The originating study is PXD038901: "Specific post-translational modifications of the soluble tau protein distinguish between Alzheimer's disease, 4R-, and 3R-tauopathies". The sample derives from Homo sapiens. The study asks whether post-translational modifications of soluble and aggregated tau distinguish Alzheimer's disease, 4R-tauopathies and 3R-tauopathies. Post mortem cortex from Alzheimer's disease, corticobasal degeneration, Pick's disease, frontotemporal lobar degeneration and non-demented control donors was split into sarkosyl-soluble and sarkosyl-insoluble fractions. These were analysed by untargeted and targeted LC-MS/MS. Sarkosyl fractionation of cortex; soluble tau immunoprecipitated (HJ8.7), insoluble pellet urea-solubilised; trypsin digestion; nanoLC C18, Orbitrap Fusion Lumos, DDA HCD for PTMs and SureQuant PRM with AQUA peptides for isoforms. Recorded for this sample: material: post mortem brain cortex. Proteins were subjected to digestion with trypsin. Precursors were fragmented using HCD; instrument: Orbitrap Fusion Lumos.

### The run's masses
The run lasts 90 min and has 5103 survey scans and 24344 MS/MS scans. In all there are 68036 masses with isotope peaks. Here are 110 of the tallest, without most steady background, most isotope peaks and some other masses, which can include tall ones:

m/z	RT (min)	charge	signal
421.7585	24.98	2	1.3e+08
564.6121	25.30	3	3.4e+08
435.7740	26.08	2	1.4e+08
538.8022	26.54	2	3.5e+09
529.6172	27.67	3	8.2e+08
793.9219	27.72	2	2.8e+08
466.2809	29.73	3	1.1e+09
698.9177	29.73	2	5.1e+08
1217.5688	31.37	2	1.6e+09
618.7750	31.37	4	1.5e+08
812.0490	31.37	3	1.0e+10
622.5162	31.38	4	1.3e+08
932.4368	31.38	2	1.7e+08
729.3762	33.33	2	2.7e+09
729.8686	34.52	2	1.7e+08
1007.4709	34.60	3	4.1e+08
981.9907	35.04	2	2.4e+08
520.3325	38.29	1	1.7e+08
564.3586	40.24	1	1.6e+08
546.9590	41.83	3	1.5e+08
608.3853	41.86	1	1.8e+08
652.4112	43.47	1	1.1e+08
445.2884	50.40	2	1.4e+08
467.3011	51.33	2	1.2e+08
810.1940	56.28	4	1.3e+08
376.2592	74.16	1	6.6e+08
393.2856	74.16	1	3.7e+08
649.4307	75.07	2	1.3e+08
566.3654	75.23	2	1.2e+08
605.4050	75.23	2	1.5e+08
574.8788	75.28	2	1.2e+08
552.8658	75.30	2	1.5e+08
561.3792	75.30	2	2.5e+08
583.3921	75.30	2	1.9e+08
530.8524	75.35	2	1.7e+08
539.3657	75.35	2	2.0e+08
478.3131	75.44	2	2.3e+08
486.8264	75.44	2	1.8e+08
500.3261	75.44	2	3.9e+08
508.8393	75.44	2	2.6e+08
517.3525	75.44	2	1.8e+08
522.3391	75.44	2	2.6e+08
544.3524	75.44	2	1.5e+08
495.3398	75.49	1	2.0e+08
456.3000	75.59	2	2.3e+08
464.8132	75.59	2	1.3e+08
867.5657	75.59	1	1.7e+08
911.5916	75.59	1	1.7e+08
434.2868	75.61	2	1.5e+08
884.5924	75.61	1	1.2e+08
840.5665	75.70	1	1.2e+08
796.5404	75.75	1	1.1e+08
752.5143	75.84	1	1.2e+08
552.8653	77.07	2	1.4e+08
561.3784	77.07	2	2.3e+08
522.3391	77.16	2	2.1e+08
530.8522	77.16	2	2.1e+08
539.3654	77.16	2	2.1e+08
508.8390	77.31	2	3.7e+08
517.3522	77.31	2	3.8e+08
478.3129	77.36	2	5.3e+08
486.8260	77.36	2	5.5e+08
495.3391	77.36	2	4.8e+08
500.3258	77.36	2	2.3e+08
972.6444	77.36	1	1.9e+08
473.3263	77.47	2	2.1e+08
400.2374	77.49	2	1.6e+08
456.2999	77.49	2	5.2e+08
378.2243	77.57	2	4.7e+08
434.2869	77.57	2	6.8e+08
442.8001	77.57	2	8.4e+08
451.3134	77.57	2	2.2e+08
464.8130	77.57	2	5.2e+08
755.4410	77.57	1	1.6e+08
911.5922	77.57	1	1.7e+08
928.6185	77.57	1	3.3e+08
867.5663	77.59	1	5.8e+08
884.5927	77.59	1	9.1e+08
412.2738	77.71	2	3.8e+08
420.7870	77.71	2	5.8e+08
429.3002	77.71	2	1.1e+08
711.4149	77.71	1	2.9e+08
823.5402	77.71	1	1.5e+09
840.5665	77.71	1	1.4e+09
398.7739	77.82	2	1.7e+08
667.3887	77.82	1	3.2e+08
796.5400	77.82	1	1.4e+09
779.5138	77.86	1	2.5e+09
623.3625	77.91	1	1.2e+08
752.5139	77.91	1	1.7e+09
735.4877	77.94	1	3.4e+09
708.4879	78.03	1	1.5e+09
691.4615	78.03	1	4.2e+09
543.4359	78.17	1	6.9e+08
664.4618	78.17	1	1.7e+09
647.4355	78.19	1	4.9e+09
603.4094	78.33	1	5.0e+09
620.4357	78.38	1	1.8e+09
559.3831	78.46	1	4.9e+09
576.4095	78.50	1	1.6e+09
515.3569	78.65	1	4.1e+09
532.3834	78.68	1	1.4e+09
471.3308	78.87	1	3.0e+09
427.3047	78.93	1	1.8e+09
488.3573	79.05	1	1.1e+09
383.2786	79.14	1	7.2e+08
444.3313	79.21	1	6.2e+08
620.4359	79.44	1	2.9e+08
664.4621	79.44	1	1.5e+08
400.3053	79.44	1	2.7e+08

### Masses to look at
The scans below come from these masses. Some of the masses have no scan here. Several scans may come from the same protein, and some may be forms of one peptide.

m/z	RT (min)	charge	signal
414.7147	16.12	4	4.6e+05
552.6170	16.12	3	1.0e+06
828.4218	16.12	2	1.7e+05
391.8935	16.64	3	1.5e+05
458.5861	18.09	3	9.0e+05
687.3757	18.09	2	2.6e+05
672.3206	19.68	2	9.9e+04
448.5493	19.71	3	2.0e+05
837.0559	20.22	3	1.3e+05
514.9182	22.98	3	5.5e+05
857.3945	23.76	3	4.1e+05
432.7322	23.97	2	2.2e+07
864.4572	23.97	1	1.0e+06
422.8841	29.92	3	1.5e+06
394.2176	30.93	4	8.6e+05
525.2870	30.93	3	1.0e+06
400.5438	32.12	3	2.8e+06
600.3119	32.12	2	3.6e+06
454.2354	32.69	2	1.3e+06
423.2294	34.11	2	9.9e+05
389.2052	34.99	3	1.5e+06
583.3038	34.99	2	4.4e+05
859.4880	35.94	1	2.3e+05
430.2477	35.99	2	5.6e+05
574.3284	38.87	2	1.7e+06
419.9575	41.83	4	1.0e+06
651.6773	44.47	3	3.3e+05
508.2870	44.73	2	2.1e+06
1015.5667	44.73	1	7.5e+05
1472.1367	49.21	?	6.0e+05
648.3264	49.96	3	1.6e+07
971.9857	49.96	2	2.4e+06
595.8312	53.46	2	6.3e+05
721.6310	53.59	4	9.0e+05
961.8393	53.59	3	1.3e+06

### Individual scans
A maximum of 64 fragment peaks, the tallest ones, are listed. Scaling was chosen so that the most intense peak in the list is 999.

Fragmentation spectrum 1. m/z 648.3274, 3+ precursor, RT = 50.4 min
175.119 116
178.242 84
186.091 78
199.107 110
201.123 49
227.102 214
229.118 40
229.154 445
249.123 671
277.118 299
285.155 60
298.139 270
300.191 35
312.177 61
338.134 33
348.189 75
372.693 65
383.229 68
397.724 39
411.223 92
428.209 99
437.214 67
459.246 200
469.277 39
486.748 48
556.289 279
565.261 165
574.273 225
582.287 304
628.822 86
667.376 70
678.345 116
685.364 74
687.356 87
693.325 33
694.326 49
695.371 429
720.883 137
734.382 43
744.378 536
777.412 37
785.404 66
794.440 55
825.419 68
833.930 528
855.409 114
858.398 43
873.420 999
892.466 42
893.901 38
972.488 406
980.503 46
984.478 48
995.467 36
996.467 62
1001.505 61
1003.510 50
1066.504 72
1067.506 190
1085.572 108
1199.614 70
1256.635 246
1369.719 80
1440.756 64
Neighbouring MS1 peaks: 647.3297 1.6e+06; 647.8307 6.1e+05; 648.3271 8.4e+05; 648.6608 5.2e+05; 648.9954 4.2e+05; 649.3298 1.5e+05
Call: FEPEALGNLVEGLDFHR - confident
From: Calcium/calmodulin-dependent protein kinase type II subunit alpha (CAMK2A, Q9UQM7)
Ions assigned: 873.420 is y7, 249.123 is a2, 744.378 is y6, 833.930 is y15^2, 972.488 is y8, 582.287 is internal PEALGN, 277.118 is b2, 556.289 is y15^3, 298.139 is internal PEA, 574.273 is y4, 227.102 is internal EP, 459.246 is y3, 720.883 is y13^2, 175.119 is y1, 855.409 is y7-18, 199.107 is internal EP-28, 1085.572 is y9, 428.209 is y7-18^2, 411.223 is internal PEAL, 687.356 is y5, 628.822 is y11^2, 685.364 is y12^2, 825.419 is y15-17^2, 437.214 is y7^2, 785.404 is y14^2, 372.693 is y6^2, 1440.756 is y13, 312.177 is y2, 285.155 is internal LGN, 201.123 is internal VE-28, 486.748 is y8^2, 858.398 is b8, 229.118 is internal VE

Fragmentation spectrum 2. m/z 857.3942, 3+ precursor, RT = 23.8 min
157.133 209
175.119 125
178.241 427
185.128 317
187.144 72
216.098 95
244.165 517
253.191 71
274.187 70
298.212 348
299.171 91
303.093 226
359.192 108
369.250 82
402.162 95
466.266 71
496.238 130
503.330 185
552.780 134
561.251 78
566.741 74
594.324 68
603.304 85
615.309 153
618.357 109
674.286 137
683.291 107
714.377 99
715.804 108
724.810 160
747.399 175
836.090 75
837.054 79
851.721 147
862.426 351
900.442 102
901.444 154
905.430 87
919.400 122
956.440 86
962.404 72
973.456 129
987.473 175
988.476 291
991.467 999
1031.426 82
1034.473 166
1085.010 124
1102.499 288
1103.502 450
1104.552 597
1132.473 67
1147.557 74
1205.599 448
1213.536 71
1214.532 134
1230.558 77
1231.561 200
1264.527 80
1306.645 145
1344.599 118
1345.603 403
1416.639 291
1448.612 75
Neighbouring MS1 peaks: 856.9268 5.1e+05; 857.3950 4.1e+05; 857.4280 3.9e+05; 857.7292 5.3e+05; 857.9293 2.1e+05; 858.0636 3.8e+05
Call: (carb)-SDGVKESSESTNTTIEDEDTKVR - probable
From: Calcium/calmodulin-dependent protein kinase type II subunit alpha (CAMK2A, Q9UQM7)
Ions assigned: 991.467 is y8, 1104.552 is y9, 1205.599 is y10, 862.426 is y7, 303.093 is b3, 503.330 is y4, 747.399 is y6, 724.810 is b14-18^2, 851.721 is p-17^3, 1306.645 is y11, 674.286 is b13-18^2, 552.780 is y9^2, 496.238 is y8^2, 973.456 is y8-18, 175.119 is y1, 1085.010 is y19^2, 618.357 is y5, 683.291 is b13^2, 216.098 is internal TN, 402.162 is b4, 956.440 is y17^2, 603.304 is y10^2, 1031.426 is b10-18, 1264.527 is b12, 1448.612 is b14-18, 566.741 is b11-18^2, 962.404 is b9, 274.187 is y2, 1132.473 is b11-18

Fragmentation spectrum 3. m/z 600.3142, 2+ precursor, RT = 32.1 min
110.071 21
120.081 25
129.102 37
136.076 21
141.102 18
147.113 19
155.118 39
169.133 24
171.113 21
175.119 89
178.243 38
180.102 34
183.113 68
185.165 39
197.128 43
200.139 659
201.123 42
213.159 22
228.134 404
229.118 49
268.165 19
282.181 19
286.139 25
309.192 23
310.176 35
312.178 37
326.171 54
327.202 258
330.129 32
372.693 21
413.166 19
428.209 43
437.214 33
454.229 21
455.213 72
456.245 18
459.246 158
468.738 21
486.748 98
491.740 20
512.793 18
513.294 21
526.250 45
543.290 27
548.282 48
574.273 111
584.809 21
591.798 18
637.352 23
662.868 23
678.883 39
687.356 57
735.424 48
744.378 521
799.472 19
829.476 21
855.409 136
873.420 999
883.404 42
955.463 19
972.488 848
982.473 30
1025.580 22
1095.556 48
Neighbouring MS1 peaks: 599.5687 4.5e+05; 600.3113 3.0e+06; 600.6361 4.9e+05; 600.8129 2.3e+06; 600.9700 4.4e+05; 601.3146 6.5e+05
Relative to scan 1, the neutral mass is about 743.35 Da lighter. The peaks in common include that scan's y4, y5, y6, y6^2, y7, y7^2, y8 and y8^2.
Call: NLVEGLDFHR - confident
From: Calcium/calmodulin-dependent protein kinase type II subunit alpha (CAMK2A, Q9UQM7)
Ions assigned: 873.420 is y7, 972.488 is y8, 200.139 is a2, 744.378 is y6, 228.134 is b2, 327.202 is b3, 459.246 is y3, 855.409 is y7-18, 574.273 is y4, 486.748 is y8^2, 175.119 is y1, 687.356 is y5, 229.118 is internal VE, 428.209 is y7-18^2, 201.123 is internal VE-28, 185.165 is internal LV-28, 312.178 is y2, 310.176 is b3-17, 437.214 is y7^2, 543.290 is y9^2, 120.081 is F immonium, 286.139 is internal VEG, 309.192 is b3-18, 213.159 is internal LV, 171.113 is internal GL, 372.693 is y6^2, 110.071 is H immonium, 955.463 is y8-17, 456.245 is b4, 591.798 is p-17^2

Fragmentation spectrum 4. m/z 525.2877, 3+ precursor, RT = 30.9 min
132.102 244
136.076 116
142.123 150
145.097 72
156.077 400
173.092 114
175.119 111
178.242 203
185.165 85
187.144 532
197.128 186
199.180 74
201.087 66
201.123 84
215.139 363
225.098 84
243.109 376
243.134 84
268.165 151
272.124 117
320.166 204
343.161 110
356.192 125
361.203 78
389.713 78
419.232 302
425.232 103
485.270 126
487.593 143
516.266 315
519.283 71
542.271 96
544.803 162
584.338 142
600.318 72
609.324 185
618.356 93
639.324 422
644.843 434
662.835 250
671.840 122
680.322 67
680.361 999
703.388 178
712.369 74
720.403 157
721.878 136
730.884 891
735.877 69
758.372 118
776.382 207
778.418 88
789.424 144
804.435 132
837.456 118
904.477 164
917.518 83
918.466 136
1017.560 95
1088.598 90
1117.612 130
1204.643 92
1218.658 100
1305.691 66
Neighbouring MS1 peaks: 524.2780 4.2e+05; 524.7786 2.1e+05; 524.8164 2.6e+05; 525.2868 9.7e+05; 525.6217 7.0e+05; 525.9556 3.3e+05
Call: ITAAEALKHPWISH - confident
From: Calcium/calmodulin-dependent protein kinase type II subunit alpha (CAMK2A, Q9UQM7)
Ions assigned: 680.361 is y12^2, 730.884 is y13^2, 187.144 is a2, 644.843 is y11^2, 639.324 is y5, 156.077 is y1, 243.109 is y2, 215.139 is b2, 776.382 is y6, 320.166 is y5^2, 197.128 is b2-18, 609.324 is y10^2, 904.477 is y7, 544.803 is y9^2, 268.165 is b3-18, 487.593 is y13^3, 721.878 is y13-18^2, 356.192 is y3, 758.372 is y6-18, 272.124 is internal AAE, 173.092 is internal TA, 343.161 is internal AAEA, 1218.658 is b11, 542.271 is y4, 1017.560 is y8, 1088.598 is y9, 201.123 is internal IS, 225.098 is y2-18, 917.518 is b9-18, 145.097 is internal TA-28, 600.318 is y10-18^2, 519.283 is p-18^3, 201.087 is internal AE

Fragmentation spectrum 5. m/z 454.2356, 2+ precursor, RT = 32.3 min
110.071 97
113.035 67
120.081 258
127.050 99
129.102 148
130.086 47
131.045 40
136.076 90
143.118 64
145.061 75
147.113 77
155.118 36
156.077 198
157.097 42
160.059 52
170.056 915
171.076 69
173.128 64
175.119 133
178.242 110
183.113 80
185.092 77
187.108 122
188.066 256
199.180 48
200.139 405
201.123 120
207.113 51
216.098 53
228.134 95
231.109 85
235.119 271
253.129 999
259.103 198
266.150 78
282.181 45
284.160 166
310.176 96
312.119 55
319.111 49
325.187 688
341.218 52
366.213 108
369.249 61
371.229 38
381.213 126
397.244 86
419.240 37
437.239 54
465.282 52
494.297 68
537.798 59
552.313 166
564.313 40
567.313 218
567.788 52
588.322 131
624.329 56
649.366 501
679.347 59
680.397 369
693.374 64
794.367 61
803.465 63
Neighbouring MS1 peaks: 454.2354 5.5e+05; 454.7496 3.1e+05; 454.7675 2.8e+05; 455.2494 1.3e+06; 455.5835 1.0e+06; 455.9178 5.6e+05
Call: (carb)-SGAPSVLPH - probable
From: Calcium/calmodulin-dependent protein kinase type II subunit alpha (CAMK2A, Q9UQM7)
Ions assigned: 253.129 is y2, 170.056 is b2-18, 325.187 is y6^2, 649.366 is y6, 235.119 is y2-18, 188.066 is b2, 156.077 is y1, 259.103 is b3, 552.313 is y5, 284.160 is internal PSV, 187.108 is internal SV, 366.213 is y3, 110.071 is H immonium, 397.244 is internal PSVL, 231.109 is a3, 266.150 is internal PSV-18, 185.092 is internal PS, 494.297 is internal PSVLP, 465.282 is y4, 157.097 is internal PS-28, 131.045 is b1

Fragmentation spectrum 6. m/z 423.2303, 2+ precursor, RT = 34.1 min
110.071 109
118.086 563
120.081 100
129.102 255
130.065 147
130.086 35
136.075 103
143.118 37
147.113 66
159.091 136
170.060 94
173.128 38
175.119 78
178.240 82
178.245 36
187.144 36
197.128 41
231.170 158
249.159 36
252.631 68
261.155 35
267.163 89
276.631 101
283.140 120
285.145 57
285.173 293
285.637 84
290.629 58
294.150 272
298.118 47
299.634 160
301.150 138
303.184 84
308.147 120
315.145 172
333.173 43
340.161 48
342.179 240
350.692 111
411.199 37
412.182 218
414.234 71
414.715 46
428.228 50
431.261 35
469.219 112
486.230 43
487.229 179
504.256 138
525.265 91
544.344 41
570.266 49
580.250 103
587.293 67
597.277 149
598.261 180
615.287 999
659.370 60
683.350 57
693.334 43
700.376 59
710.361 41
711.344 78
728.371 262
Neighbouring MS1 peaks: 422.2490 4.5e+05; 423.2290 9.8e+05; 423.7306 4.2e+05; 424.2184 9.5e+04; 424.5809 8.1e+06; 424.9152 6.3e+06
Call: DGKWQIV - probable
From: Calcium/calmodulin-dependent protein kinase type II subunit alpha (CAMK2A, Q9UQM7)
Ions assigned: 615.287 is b5, 118.086 is y1, 728.371 is b6, 598.261 is b5-17, 487.229 is b4, 315.145 is internal WQ, 299.634 is b5-17^2, 231.170 is y2, 597.277 is b5-18, 301.150 is b3, 159.091 is W immonium, 308.147 is b5^2, 283.140 is b3-18, 469.219 is b4-18, 711.344 is b6-17, 587.293 is a5, 700.376 is a6, 428.228 is internal WQI, 414.715 is p-17^2, 710.361 is b6-18

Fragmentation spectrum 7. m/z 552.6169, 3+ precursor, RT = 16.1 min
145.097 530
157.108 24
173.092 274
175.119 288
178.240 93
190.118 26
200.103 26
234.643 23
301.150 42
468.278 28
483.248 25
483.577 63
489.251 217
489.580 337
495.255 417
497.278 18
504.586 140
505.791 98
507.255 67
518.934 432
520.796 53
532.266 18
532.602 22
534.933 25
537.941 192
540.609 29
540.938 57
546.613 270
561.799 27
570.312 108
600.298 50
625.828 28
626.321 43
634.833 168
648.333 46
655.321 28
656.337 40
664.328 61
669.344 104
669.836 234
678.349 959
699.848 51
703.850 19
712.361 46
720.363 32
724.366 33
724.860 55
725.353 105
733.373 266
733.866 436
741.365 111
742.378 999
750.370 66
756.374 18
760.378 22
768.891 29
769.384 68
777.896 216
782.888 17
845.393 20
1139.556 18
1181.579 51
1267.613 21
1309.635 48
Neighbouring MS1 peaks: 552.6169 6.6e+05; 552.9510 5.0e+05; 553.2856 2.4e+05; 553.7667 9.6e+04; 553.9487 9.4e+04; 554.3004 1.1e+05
Call: TAQSEETRVWHRR - confident
From: Calcium/calmodulin-dependent protein kinase type II subunit alpha (CAMK2A, Q9UQM7)
Ions assigned: 742.378 is y11^2, 678.349 is y10^2, 145.097 is a2, 733.866 is y11-17^2, 518.934 is y12^3, 495.255 is y11^3, 175.119 is y1, 173.092 is b2, 546.613 is p-18^3, 733.373 is y11-18^2, 669.836 is y10-17^2, 777.896 is y12^2, 634.833 is y9^2, 741.365 is b12^2, 570.312 is y8^2, 669.344 is y10-18^2, 505.791 is y7^2, 769.384 is y12-17^2, 626.321 is y9-17^2, 301.150 is b3, 768.891 is y12-18^2, 468.278 is y3, 625.828 is y9-18^2, 561.799 is y8-17^2, 200.103 is internal AQ, 157.108 is y1-18, 234.643 is y3^2, 497.278 is y7-17^2

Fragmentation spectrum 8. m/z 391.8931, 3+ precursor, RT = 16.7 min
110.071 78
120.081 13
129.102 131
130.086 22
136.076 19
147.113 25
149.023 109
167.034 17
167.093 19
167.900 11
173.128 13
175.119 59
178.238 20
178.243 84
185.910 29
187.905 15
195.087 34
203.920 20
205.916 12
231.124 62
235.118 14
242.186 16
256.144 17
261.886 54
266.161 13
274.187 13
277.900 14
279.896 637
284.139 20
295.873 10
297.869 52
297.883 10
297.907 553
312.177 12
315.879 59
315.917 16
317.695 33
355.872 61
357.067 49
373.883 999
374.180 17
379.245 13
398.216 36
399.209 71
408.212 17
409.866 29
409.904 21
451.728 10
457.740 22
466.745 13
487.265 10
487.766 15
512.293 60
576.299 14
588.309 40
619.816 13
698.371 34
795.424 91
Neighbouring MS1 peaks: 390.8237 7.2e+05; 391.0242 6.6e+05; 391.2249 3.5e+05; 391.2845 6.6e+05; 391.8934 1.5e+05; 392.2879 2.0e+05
Call: LKHPWISHR - probable
From: Calcium/calmodulin-dependent protein kinase type II subunit alpha (CAMK2A, Q9UQM7)
Ions assigned: 795.424 is y6, 110.071 is H immonium, 399.209 is y3, 512.293 is y4, 175.119 is y1, 398.216 is y6^2, 698.371 is y5, 457.740 is y7-18^2, 242.186 is b2, 466.745 is y7^2, 379.245 is b3, 312.177 is y2

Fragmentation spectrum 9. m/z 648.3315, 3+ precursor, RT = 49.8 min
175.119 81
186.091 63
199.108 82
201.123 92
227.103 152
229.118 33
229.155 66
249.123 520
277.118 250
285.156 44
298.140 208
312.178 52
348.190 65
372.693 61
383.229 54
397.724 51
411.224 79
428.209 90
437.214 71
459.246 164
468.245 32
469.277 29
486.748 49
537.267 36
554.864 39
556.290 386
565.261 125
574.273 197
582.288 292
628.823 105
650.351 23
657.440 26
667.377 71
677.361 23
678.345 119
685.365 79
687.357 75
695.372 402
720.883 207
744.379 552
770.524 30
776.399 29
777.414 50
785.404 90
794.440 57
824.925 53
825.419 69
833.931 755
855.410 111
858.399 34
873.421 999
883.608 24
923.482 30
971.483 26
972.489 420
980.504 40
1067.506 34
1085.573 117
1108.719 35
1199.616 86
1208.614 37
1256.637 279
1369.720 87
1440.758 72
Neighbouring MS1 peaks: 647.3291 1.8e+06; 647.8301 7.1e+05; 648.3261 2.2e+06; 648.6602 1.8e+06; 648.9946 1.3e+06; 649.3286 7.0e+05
The same precursor as scan 1. The peaks in common include scan 1's y9, y11^2, y12^2, y13, y13^2, y14^2, y15^2 and y15^3.
Call: FEPEALGNLVEGLDFHR - probable
From: Calcium/calmodulin-dependent protein kinase type II subunit alpha (CAMK2A, Q9UQM7)
Ions assigned: 873.421 is y7, 833.931 is y15^2, 744.379 is y6, 249.123 is a2, 972.489 is y8, 556.290 is y15^3, 582.288 is internal PEALGN, 277.118 is b2, 298.140 is internal PEA, 720.883 is y13^2, 574.273 is y4, 459.246 is y3, 227.103 is internal EP, 1085.573 is y9, 855.410 is y7-18, 628.823 is y11^2, 201.123 is internal VE-28, 785.404 is y14^2, 428.209 is y7-18^2, 199.108 is internal EP-28, 175.119 is y1, 685.365 is y12^2, 411.224 is internal PEAL, 687.357 is y5, 1440.758 is y13, 437.214 is y7^2, 825.419 is y15-17^2, 372.693 is y6^2, 824.925 is y15-18^2, 312.178 is y2, 486.748 is y8^2, 285.156 is internal LGN, 858.399 is b8, 229.118 is internal VE, 468.245 is internal PEALG, 776.399 is y14-18^2, 971.483 is b9

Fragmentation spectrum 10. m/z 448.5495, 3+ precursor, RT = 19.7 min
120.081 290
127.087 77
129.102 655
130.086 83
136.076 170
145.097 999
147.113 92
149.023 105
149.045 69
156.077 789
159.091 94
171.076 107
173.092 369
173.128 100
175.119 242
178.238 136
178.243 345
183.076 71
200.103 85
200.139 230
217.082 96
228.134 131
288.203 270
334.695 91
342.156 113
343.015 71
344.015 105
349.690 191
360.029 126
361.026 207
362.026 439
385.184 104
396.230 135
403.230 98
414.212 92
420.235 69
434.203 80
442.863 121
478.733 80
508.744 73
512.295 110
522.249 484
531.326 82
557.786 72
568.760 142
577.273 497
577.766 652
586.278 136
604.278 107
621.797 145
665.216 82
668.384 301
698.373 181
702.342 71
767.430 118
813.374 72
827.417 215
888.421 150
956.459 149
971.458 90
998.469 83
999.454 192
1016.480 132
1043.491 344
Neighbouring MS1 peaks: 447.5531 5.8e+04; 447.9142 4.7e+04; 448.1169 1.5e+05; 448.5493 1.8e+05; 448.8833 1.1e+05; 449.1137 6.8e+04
Compared with scan 7, this peptide measures about 312.20 Da lighter. The peaks in common include scan 7's b2. Shifted by that mass, divided by the ion's charge: scan 7's y3 to 156.077 (y1 here), y7^2 to 349.690 (y5^2 here), y8^2 to 414.212 (y6^2 here), y9^2 to 478.733 (y7^2 here), y10^2 to 522.249 (y8^2 here).
Call: TAQSEETRVWH - confident
From: Calcium/calmodulin-dependent protein kinase type II subunit alpha (CAMK2A, Q9UQM7)
Ions assigned: 145.097 is a2, 156.077 is y1, 577.766 is y9-17^2, 577.273 is y9-18^2, 522.249 is y8^2, 173.092 is b2, 1043.491 is y8, 827.417 is y6, 349.690 is y5^2, 698.373 is y5, 956.459 is y7, 621.797 is y10^2, 586.278 is y9^2, 342.156 is y2, 217.082 is internal SE, 159.091 is W immonium, 414.212 is y6^2, 200.103 is internal AQ, 478.733 is y7^2

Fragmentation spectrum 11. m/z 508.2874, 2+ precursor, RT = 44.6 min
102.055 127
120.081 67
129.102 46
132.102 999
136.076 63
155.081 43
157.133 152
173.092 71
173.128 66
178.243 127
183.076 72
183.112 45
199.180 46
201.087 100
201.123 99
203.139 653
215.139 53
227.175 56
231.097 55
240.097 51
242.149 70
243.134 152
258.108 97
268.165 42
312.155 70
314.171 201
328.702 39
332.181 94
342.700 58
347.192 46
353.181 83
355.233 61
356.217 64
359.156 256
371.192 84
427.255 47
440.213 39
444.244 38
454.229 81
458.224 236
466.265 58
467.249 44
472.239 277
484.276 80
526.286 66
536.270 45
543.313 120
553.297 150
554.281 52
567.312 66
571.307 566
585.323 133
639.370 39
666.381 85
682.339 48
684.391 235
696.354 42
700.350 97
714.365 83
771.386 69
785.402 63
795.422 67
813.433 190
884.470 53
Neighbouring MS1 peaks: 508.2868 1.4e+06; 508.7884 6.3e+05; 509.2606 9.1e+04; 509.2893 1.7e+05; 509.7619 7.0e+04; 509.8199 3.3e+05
Call: VTEQLIEAI - confident
From: Calcium/calmodulin-dependent protein kinase type II subunit alpha (CAMK2A, Q9UQM7) (or a close relative)
Ions assigned: 132.102 is y1, 203.139 is y2, 571.307 is b5, 472.239 is internal TEQL, 359.156 is internal TEQ, 458.224 is b4, 684.391 is b6, 314.171 is y3-18, 813.433 is b7, 243.134 is internal IE, 553.297 is b5-18, 102.055 is E immonium, 543.313 is a5, 201.087 is internal EA, 201.123 is b2, 258.108 is internal EQ, 332.181 is y3, 666.381 is b6-18, 371.192 is internal EQL, 353.181 is internal EQL-18, 484.276 is internal EQLI, 183.076 is internal EA-18, 173.092 is internal EA-28, 312.155 is b3-18, 242.149 is internal QL, 795.422 is b7-18, 173.128 is a2, 356.217 is internal LIE, 355.233 is internal QLI, 227.175 is internal LI, 231.097 is internal TE, 884.470 is b8, 215.139 is internal IE-28, 554.281 is b5-17, 240.097 is internal EQ-18, 427.255 is y4-18, 199.180 is internal LI-28, 183.112 is b2-18, 440.213 is b4-18

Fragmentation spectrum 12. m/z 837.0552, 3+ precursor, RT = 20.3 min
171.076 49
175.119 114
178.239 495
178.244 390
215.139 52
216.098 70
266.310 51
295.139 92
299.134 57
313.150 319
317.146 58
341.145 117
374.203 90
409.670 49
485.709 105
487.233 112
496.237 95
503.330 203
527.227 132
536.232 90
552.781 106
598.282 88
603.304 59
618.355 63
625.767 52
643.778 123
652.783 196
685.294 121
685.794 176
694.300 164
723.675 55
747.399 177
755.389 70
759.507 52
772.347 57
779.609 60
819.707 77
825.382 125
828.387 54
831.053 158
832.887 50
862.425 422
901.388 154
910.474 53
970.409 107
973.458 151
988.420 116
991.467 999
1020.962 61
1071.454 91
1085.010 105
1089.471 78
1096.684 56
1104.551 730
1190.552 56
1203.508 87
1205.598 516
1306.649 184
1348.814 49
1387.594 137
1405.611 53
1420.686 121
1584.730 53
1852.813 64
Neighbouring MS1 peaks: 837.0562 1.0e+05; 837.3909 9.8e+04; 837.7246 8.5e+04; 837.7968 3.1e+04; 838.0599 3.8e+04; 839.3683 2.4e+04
Compared with scan 2, this peptide measures about 61.02 Da lighter. Recurring here: that scan's y8, y8^2, y9, y9^2, y10, y10^2, y11 and y19^2. Shifted by that mass, divided by the ion's charge: scan 2's b4 to 341.145, b9 to 901.388, b12 to 1203.508, b13^2 to 652.783.
Call: SD(-h2o)GVKESSESTNTTIEDEDTKVR - likely; else S(-h2o)DGVKESSESTNTTIEDEDTKVR - unlikely
Same sequence; the site is what is uncertain.
From: Calcium/calmodulin-dependent protein kinase type II subunit alpha (CAMK2A, Q9UQM7)
Ions assigned (first sequence): 991.467 is y8, 1104.551 is y9, 1205.598 is y10, 862.425 is y7, 313.150 is a4, 503.330 is y4, 652.783 is b13^2, 1306.649 is y11, 747.399 is y6, 694.300 is b14-18^2, 831.053 is p-18^3, 901.388 is b9, 973.458 is y8-18, 1387.594 is b14-18, 643.778 is b13-18^2, 1420.686 is y12, 341.145 is b4, 988.420 is b10, 175.119 is y1, 487.233 is y8-18^2, 970.409 is b10-18, 552.781 is y9^2, 485.709 is b10-18^2, 1085.010 is y19^2, 496.237 is y8^2, 1071.454 is b11-18, 536.232 is b11-18^2, 374.203 is y6^2, 598.282 is b6, 1203.508 is b12, 1089.471 is b11, 216.098 is internal TN, 618.355 is y5, 1020.962 is y18^2, 603.304 is y10^2, 317.146 is internal TNT, 772.347 is b8, 299.134 is internal TNT-18, 1405.611 is b14, 215.139 is internal TI

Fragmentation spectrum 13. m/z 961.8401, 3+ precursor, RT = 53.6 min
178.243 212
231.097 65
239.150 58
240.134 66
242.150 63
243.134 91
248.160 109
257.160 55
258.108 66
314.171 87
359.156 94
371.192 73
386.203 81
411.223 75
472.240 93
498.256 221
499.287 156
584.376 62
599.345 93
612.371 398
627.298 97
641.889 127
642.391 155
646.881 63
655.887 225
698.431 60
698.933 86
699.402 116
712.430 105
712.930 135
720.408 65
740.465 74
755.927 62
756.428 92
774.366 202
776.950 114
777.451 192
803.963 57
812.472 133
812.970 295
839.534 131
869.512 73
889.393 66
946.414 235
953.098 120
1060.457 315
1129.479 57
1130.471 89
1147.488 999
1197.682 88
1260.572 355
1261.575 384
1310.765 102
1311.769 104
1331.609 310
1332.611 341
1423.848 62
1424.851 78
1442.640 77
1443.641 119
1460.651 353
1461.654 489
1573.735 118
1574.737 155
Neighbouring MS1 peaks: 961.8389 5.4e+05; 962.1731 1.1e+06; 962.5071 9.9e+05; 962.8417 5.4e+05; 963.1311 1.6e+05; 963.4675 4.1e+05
Call: KQEIIKVTEQLIEAISNGDFESYTK - confident
From: Calcium/calmodulin-dependent protein kinase type II subunit alpha (CAMK2A, Q9UQM7)
Ions assigned: 1147.488 is y10, 1461.654 is y13+i, 612.371 is b5, 1261.575 is y11+i, 1260.572 is y11, 1460.651 is y13, 1332.611 is y12+i, 1060.457 is y9, 1331.609 is y12, 946.414 is y8, 655.887 is b11^2, 498.256 is y4, 774.366 is y6, 777.451 is b13^2+i, 499.287 is b4, 1574.737 is y14+i, 712.930 is b12^2+i, 812.472 is b14^2, 839.534 is b7, 1443.641 is y13-18+i, 1573.735 is y14, 776.950 is b13^2, 248.160 is y2, 712.430 is b12^2, 1311.769 is b11+i, 1310.765 is b11, 627.298 is y5, 359.156 is internal TEQ, 472.240 is internal TEQL, 599.345 is b10^2, 243.134 is internal EI, 1130.471 is y10-17, 1197.682 is b10, 314.171 is internal IEA, 386.203 is b3, 1424.851 is b12+i, 1442.640 is y13-18, 411.223 is y3, 740.465 is b6, 371.192 is internal QEI, 889.393 is y7, 240.134 is b2-17, 258.108 is internal QE, 231.097 is internal TE, 242.150 is internal QL, 646.881 is b11-18^2, 584.376 is a5, 1423.848 is b12, 239.150 is b2-18, 1129.479 is y10-18, 257.160 is b2

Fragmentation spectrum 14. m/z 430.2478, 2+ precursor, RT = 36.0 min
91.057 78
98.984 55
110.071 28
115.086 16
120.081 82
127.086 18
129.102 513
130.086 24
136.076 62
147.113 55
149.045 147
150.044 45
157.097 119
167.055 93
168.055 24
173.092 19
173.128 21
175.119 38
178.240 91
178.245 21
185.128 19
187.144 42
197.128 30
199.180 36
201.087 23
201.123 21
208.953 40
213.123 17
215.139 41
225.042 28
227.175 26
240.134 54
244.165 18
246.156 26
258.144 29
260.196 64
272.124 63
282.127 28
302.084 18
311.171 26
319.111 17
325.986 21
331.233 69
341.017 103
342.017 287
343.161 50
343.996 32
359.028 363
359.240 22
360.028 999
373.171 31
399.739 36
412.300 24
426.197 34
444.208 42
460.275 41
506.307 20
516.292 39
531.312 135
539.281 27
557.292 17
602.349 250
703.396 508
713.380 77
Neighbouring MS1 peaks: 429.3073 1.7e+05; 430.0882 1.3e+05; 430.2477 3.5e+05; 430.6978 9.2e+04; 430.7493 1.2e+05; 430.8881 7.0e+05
Call: (carb)-ITAAEALK - probable
From: Calcium/calmodulin-dependent protein kinase type II subunit alpha (CAMK2A, Q9UQM7) (or a close relative)
Ions assigned: 129.102 is a1, 703.396 is y7, 602.349 is y6, 531.312 is y5, 157.097 is b1, 713.380 is b7, 331.233 is y3, 260.196 is y2, 272.124 is internal AAE, 147.113 is y1, 240.134 is b2-18, 343.161 is internal AAEA, 460.275 is y4, 373.171 is internal TAAE, 258.144 is b2, 311.171 is b3-18, 130.086 is y1-17

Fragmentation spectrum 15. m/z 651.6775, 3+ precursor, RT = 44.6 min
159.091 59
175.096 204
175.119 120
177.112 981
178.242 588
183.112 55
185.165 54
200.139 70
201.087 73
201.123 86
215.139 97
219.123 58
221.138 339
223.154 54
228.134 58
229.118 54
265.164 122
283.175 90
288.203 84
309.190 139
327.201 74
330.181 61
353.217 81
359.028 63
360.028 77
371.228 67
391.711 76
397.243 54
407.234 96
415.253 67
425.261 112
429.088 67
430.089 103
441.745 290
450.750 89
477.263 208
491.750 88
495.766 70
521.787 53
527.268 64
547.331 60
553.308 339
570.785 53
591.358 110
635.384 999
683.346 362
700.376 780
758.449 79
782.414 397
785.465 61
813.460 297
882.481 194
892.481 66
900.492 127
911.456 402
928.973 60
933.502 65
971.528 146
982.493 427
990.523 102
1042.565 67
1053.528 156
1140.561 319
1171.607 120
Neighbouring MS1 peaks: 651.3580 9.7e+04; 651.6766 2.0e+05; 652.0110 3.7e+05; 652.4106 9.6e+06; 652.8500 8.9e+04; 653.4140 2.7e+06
Call: (ac)-SRVPAFLSAAEVEEHLR - confident
From: Ketimine reductase mu-crystallin (CRYM, Q14894)
Ions assigned: 700.376 is b6, 982.493 is y8, 911.456 is y7, 782.414 is y6, 683.346 is y5, 553.308 is b5, 1140.561 is y10, 813.460 is b7, 441.745 is b8-18^2, 477.263 is b9-18^2, 882.481 is b8-18, 1053.528 is y9, 971.528 is b9, 900.492 is b8, 1171.607 is b11, 175.119 is y1, 425.261 is y3, 407.234 is b7^2, 450.750 is b8^2, 491.750 is y8^2, 201.123 is internal LS, 288.203 is y2, 391.711 is y6^2, 201.087 is internal AE, 1042.565 is b10, 527.268 is y9^2, 785.465 is a7, 183.112 is internal LS-18, 229.118 is internal EV, 570.785 is y10^2, 521.787 is b10^2

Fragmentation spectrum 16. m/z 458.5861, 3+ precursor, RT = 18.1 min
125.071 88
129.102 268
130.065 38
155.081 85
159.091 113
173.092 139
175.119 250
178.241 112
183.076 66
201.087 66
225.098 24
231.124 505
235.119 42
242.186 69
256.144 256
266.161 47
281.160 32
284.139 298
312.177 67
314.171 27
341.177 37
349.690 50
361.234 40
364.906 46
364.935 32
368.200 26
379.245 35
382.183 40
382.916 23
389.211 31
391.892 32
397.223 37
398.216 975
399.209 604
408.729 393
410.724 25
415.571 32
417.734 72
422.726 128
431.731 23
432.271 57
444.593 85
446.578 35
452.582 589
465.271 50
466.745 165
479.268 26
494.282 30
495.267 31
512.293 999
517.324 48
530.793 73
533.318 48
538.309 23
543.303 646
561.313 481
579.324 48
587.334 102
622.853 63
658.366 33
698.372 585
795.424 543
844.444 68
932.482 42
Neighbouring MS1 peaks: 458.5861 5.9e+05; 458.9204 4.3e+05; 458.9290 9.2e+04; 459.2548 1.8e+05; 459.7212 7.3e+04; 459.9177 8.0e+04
Relative to scan 8, the neutral mass is about 200.08 Da heavier. Shared peaks include that scan's y1, y2, y3, y4, y5, y6, y6^2 and y7^2. Moved by the same mass: scan 8's b3 to 579.324 (b5 here).
Call: EALKHPWISHR - confident
From: Calcium/calmodulin-dependent protein kinase type II subunit alpha (CAMK2A, Q9UQM7)
Ions assigned: 512.293 is y4, 398.216 is y6^2, 399.209 is y3, 452.582 is p-18^3, 698.372 is y5, 795.424 is y6, 561.313 is b5-18, 284.139 is internal PW, 256.144 is internal PW-28, 175.119 is y1, 466.745 is y7^2, 173.092 is a2, 422.726 is b7-18^2, 159.091 is W immonium, 587.334 is y9^2, 530.793 is y8^2, 242.186 is internal LK, 844.444 is b7-18, 312.177 is y2, 183.076 is b2-18, 201.087 is b2, 622.853 is y10^2, 349.690 is y5^2, 579.324 is b5, 266.161 is internal KH, 235.119 is internal HP, 932.482 is y7, 382.183 is y3-17, 397.223 is internal PWI, 341.177 is y5-17^2, 379.245 is internal LKH, 658.366 is b6-18, 281.160 is b5-18^2, 415.571 is y10^3, 391.892 is y9^3, 495.267 is y4-17, 389.211 is y6-18^2, 494.282 is y4-18, 314.171 is b3, 479.268 is b8-18^2, 225.098 is internal SH, 431.731 is b7^2

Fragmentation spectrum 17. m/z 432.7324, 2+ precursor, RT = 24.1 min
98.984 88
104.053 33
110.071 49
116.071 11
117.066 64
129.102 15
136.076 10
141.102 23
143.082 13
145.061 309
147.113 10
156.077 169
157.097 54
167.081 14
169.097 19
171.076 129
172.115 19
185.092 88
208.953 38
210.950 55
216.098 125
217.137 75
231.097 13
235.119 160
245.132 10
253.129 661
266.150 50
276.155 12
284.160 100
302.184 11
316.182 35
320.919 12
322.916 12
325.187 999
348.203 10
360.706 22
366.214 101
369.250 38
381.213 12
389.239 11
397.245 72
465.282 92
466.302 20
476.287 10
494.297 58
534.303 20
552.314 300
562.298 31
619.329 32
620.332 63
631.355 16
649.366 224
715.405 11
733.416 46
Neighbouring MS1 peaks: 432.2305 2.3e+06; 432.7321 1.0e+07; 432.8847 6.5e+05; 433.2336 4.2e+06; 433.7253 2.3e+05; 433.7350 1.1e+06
Compared with scan 5, the neutral mass is about 43.01 Da lighter. The peaks in common include that scan's y1, y2, y3, y4, y5, y6 and y6^2. Moved by the same mass: that scan's b2 to 145.061, b3 to 216.098.
Call: SGAPSVLPH - confident
From: Calcium/calmodulin-dependent protein kinase type II subunit alpha (CAMK2A, Q9UQM7)
Ions assigned: 325.187 is y6^2, 253.129 is y2, 145.061 is b2, 552.314 is y5, 649.366 is y6, 156.077 is y1, 235.119 is y2-18, 216.098 is b3, 366.214 is y3, 284.160 is internal PSV, 465.282 is y4, 185.092 is internal PS, 397.245 is internal PSVL, 117.066 is a2, 494.297 is internal PSVLP, 157.097 is internal PS-28, 266.150 is internal PSV-18, 110.071 is H immonium, 316.182 is y6-18^2, 141.102 is internal AP-28, 360.706 is y7^2, 534.303 is y5-18, 169.097 is internal AP, 631.355 is y6-18, 167.081 is internal PS-18, 348.203 is y3-18

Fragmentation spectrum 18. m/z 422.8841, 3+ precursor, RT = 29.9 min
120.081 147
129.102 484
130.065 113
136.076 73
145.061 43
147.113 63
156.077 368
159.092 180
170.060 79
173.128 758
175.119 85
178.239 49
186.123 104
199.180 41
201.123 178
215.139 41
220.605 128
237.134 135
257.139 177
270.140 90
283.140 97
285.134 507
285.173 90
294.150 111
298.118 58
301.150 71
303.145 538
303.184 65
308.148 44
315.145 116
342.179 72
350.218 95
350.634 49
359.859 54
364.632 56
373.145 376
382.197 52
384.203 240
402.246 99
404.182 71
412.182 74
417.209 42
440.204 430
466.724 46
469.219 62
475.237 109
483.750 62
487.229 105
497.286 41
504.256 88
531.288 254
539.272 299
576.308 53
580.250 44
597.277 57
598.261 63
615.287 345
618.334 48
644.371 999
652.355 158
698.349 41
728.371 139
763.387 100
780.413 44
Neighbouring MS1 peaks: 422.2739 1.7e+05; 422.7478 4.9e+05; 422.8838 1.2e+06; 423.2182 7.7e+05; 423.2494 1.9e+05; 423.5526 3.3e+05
Relative to scan 6, the neutral mass is about 421.18 Da heavier. Recurring here: scan 6's b3, b4, b5, b5^2 and b6. Moved by the same mass: that scan's y1 to 539.272 (y4 here), y2 to 652.355 (y5 here).
Call: DGKWQIVHFH - confident
From: Calcium/calmodulin-dependent protein kinase type II subunit alpha (CAMK2A, Q9UQM7)
Ions assigned: 303.145 is y2, 285.134 is y2-18, 440.204 is y3, 156.077 is y1, 615.287 is b5, 539.272 is y4, 384.203 is internal VHF, 159.092 is W immonium, 652.355 is y5, 120.081 is F immonium, 728.371 is b6, 220.605 is y3^2, 475.237 is y7-17^2, 487.229 is b4, 763.387 is y6-17, 283.140 is b3-18, 350.218 is internal IVH, 270.140 is y4^2, 301.150 is b3, 598.261 is b5-17, 483.750 is y7^2, 469.219 is b4-18, 597.277 is b5-18, 576.308 is y9^2, 382.197 is y6-17^2, 308.148 is b5^2, 780.413 is y6, 145.061 is a2, 417.209 is p-17^3, 497.286 is internal IVHF

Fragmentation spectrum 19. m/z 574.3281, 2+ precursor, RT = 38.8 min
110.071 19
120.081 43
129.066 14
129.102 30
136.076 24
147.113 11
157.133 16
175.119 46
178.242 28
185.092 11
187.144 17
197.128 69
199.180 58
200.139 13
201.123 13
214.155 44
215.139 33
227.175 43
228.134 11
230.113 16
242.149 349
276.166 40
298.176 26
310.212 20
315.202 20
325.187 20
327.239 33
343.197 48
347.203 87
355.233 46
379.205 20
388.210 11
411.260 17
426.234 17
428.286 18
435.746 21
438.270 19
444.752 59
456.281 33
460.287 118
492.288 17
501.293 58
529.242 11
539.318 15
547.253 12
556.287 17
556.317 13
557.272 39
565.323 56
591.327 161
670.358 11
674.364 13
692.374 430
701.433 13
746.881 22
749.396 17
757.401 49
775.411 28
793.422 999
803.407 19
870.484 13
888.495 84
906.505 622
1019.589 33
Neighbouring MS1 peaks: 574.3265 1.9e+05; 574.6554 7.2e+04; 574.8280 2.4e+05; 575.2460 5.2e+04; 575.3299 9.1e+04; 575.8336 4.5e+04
Call: GAILTTMLATR - confident
From: Calcium/calmodulin-dependent protein kinase type II subunit alpha (CAMK2A, Q9UQM7) (or a close relative)
Ions assigned: 793.422 is y7, 906.505 is y8, 692.374 is y6, 242.149 is b3, 591.327 is y5, 460.287 is y4, 347.203 is y3, 888.495 is y8-18, 197.128 is internal LT-18, 444.752 is y8-18^2, 501.293 is y9-18^2, 199.180 is internal IL-28, 565.323 is p-18^2, 175.119 is y1, 355.233 is b4, 214.155 is a3, 227.175 is internal IL, 276.166 is y2, 215.139 is internal LT, 327.239 is a4, 456.281 is b5, 1019.589 is y9, 775.411 is y7-18, 438.270 is b5-18, 428.286 is a5, 187.144 is internal LT-28, 539.318 is b6-18, 129.066 is b2, 674.364 is y6-18, 388.210 is y7-18^2, 670.358 is b7-18

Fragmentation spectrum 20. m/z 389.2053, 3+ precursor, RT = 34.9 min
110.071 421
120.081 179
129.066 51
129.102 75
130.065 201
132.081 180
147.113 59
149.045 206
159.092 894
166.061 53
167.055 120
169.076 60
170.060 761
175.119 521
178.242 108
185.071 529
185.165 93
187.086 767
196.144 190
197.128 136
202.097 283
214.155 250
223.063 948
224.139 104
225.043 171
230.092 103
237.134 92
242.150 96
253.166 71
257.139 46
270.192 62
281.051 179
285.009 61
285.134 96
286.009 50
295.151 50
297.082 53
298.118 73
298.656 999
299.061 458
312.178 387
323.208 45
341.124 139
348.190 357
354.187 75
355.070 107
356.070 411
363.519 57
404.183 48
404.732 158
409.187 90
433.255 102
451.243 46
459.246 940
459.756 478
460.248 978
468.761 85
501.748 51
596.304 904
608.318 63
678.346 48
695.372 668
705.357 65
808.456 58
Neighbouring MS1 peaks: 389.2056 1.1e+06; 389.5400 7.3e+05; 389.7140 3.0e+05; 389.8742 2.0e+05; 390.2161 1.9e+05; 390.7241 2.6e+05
Call: (carb)-WQIVHFHR - probable
From: Calcium/calmodulin-dependent protein kinase type II subunit alpha (CAMK2A, Q9UQM7)
Ions assigned: 298.656 is y4^2, 460.248 is y7-17^2, 459.246 is y3, 596.304 is y4, 159.092 is W immonium, 695.372 is y5, 175.119 is y1, 110.071 is H immonium, 312.178 is y2, 348.190 is y5^2, 202.097 is a1, 214.155 is internal QI-28, 120.081 is F immonium, 404.732 is y6^2, 341.124 is b2-17, 230.092 is b1, 285.134 is internal HF, 242.150 is internal QI, 237.134 is internal VH, 468.761 is y7^2, 354.187 is b5^2, 808.456 is y6, 295.151 is y2-17, 678.346 is y5-17, 257.139 is internal HF-28

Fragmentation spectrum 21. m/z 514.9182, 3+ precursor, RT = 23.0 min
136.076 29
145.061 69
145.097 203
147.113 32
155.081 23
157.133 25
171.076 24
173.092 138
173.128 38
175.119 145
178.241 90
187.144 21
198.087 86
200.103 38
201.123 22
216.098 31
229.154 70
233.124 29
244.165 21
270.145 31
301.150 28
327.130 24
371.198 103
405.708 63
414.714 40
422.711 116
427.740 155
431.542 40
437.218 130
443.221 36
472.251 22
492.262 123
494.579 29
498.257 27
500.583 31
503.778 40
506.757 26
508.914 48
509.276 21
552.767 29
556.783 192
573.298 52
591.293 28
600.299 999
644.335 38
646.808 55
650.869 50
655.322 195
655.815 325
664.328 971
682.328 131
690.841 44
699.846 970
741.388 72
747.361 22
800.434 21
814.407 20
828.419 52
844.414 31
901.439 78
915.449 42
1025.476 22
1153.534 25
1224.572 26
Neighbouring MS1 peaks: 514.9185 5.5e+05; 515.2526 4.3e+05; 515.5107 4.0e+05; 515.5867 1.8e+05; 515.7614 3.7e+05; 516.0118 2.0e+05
Call: (carb)-TAQSEETRVWHR - probable
From: Calcium/calmodulin-dependent protein kinase type II subunit alpha (CAMK2A, Q9UQM7)
Ions assigned: 600.299 is y9^2, 664.328 is y10^2, 699.846 is y11^2, 655.815 is y10-17^2, 655.322 is y10-18^2, 556.783 is y8^2, 427.740 is y6^2, 175.119 is y1, 492.262 is y7^2, 198.087 is b2-18, 145.061 is b1, 508.914 is p-18^3, 690.841 is y11-18^2, 200.103 is internal AQ, 443.221 is y10^3, 216.098 is b2, 591.293 is y9-18^2, 498.257 is y3, 327.130 is b3-17

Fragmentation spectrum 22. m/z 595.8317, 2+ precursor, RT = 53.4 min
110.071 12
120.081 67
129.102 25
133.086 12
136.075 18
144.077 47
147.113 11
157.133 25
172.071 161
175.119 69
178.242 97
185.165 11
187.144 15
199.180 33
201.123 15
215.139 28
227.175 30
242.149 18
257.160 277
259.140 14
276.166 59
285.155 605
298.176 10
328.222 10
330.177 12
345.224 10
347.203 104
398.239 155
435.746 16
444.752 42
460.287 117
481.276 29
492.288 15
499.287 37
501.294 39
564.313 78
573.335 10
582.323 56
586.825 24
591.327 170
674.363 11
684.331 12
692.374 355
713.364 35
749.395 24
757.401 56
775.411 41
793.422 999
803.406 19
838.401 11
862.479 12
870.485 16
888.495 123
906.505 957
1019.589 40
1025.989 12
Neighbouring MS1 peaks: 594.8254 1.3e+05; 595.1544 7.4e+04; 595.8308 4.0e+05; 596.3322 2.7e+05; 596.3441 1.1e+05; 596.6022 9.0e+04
Compared with scan 19, this peptide measures about 43.01 Da heavier. The peaks in common include that scan's y2, y3, y4, y5, y6, y7, y8 and y9. Moved by the same mass: scan 19's b2 to 172.071, b3 to 285.155, b4 to 398.239, b5 to 499.287.
Call: (carb)-GAILTTMLATR - probable
From: Calcium/calmodulin-dependent protein kinase type II subunit alpha (CAMK2A, Q9UQM7) (or a close relative)
Ions assigned: 793.422 is y7, 906.505 is y8, 285.155 is b3, 692.374 is y6, 257.160 is a3, 591.327 is y5, 172.071 is b2, 398.239 is b4, 888.495 is y8-18, 460.287 is y4, 347.203 is y3, 175.119 is y1, 276.166 is y2, 582.323 is b6-18, 144.077 is a2, 444.752 is y8-18^2, 775.411 is y7-18, 1019.589 is y9, 501.294 is y9-18^2, 499.287 is b5, 713.364 is b7-18, 199.180 is internal IL-28, 227.175 is internal IL, 481.276 is b5-18, 215.139 is internal LT, 586.825 is p-18^2, 187.144 is internal LT-28, 259.140 is y2-17, 330.177 is y3-17, 674.363 is y6-18, 328.222 is internal ILT

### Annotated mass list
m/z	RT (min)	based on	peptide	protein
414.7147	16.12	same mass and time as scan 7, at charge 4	TAQSEETRVWHRR	CAMK2A
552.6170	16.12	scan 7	TAQSEETRVWHRR	CAMK2A
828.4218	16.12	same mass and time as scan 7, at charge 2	TAQSEETRVWHRR	CAMK2A
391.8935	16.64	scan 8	LKHPWISHR	CAMK2A
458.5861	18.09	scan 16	EALKHPWISHR	CAMK2A
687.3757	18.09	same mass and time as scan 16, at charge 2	EALKHPWISHR	CAMK2A
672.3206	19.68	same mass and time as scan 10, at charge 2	TAQSEETRVWH	CAMK2A
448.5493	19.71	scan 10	TAQSEETRVWH	CAMK2A
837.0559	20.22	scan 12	SD(-h2o)GVKESSESTNTTIEDEDTKVR (site uncertain)	CAMK2A
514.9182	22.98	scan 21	(carb)-TAQSEETRVWHR	CAMK2A
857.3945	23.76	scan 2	(carb)-SDGVKESSESTNTTIEDEDTKVR	CAMK2A
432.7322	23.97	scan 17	SGAPSVLPH	CAMK2A
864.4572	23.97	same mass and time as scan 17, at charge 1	SGAPSVLPH	CAMK2A
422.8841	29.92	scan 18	DGKWQIVHFH	CAMK2A
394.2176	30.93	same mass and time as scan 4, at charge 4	ITAAEALKHPWISH	CAMK2A
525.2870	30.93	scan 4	ITAAEALKHPWISH	CAMK2A
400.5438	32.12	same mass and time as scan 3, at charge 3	NLVEGLDFHR	CAMK2A
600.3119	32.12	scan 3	NLVEGLDFHR	CAMK2A
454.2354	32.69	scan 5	(carb)-SGAPSVLPH	CAMK2A
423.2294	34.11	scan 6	DGKWQIV	CAMK2A
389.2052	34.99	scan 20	(carb)-WQIVHFHR	CAMK2A
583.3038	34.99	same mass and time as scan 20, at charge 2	(carb)-WQIVHFHR	CAMK2A
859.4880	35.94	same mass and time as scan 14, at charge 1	(carb)-ITAAEALK	CAMK2A (or a close relative)
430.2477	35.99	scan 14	(carb)-ITAAEALK	CAMK2A (or a close relative)
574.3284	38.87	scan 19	GAILTTMLATR	CAMK2A (or a close relative)
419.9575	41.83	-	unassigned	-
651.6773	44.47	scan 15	(ac)-SRVPAFLSAAEVEEHLR	CRYM
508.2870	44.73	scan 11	VTEQLIEAI	CAMK2A (or a close relative)
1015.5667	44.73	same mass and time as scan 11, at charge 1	VTEQLIEAI	CAMK2A (or a close relative)
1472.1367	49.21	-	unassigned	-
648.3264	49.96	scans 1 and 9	FEPEALGNLVEGLDFHR	CAMK2A
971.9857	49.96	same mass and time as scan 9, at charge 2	FEPEALGNLVEGLDFHR	CAMK2A
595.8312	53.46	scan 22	(carb)-GAILTTMLATR	CAMK2A (or a close relative)
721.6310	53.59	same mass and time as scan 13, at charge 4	KQEIIKVTEQLIEAISNGDFESYTK	CAMK2A
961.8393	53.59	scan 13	KQEIIKVTEQLIEAISNGDFESYTK	CAMK2A

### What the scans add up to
- Scans 1, 2, 3, 4, 5, 6, 7, 8, 9, 10, 11, 12, 13, 14, 16, 17, 18, 19, 20, 21 and 22: 17 peptides of Calcium/calmodulin-dependent protein kinase type II subunit alpha (CAMK2A, Q9UQM7). These scans cover residues 260-274, 301-311, 324-371, 380-396 and 446-478 of its 478 residues. 3 of the peptides could also come from a close relative.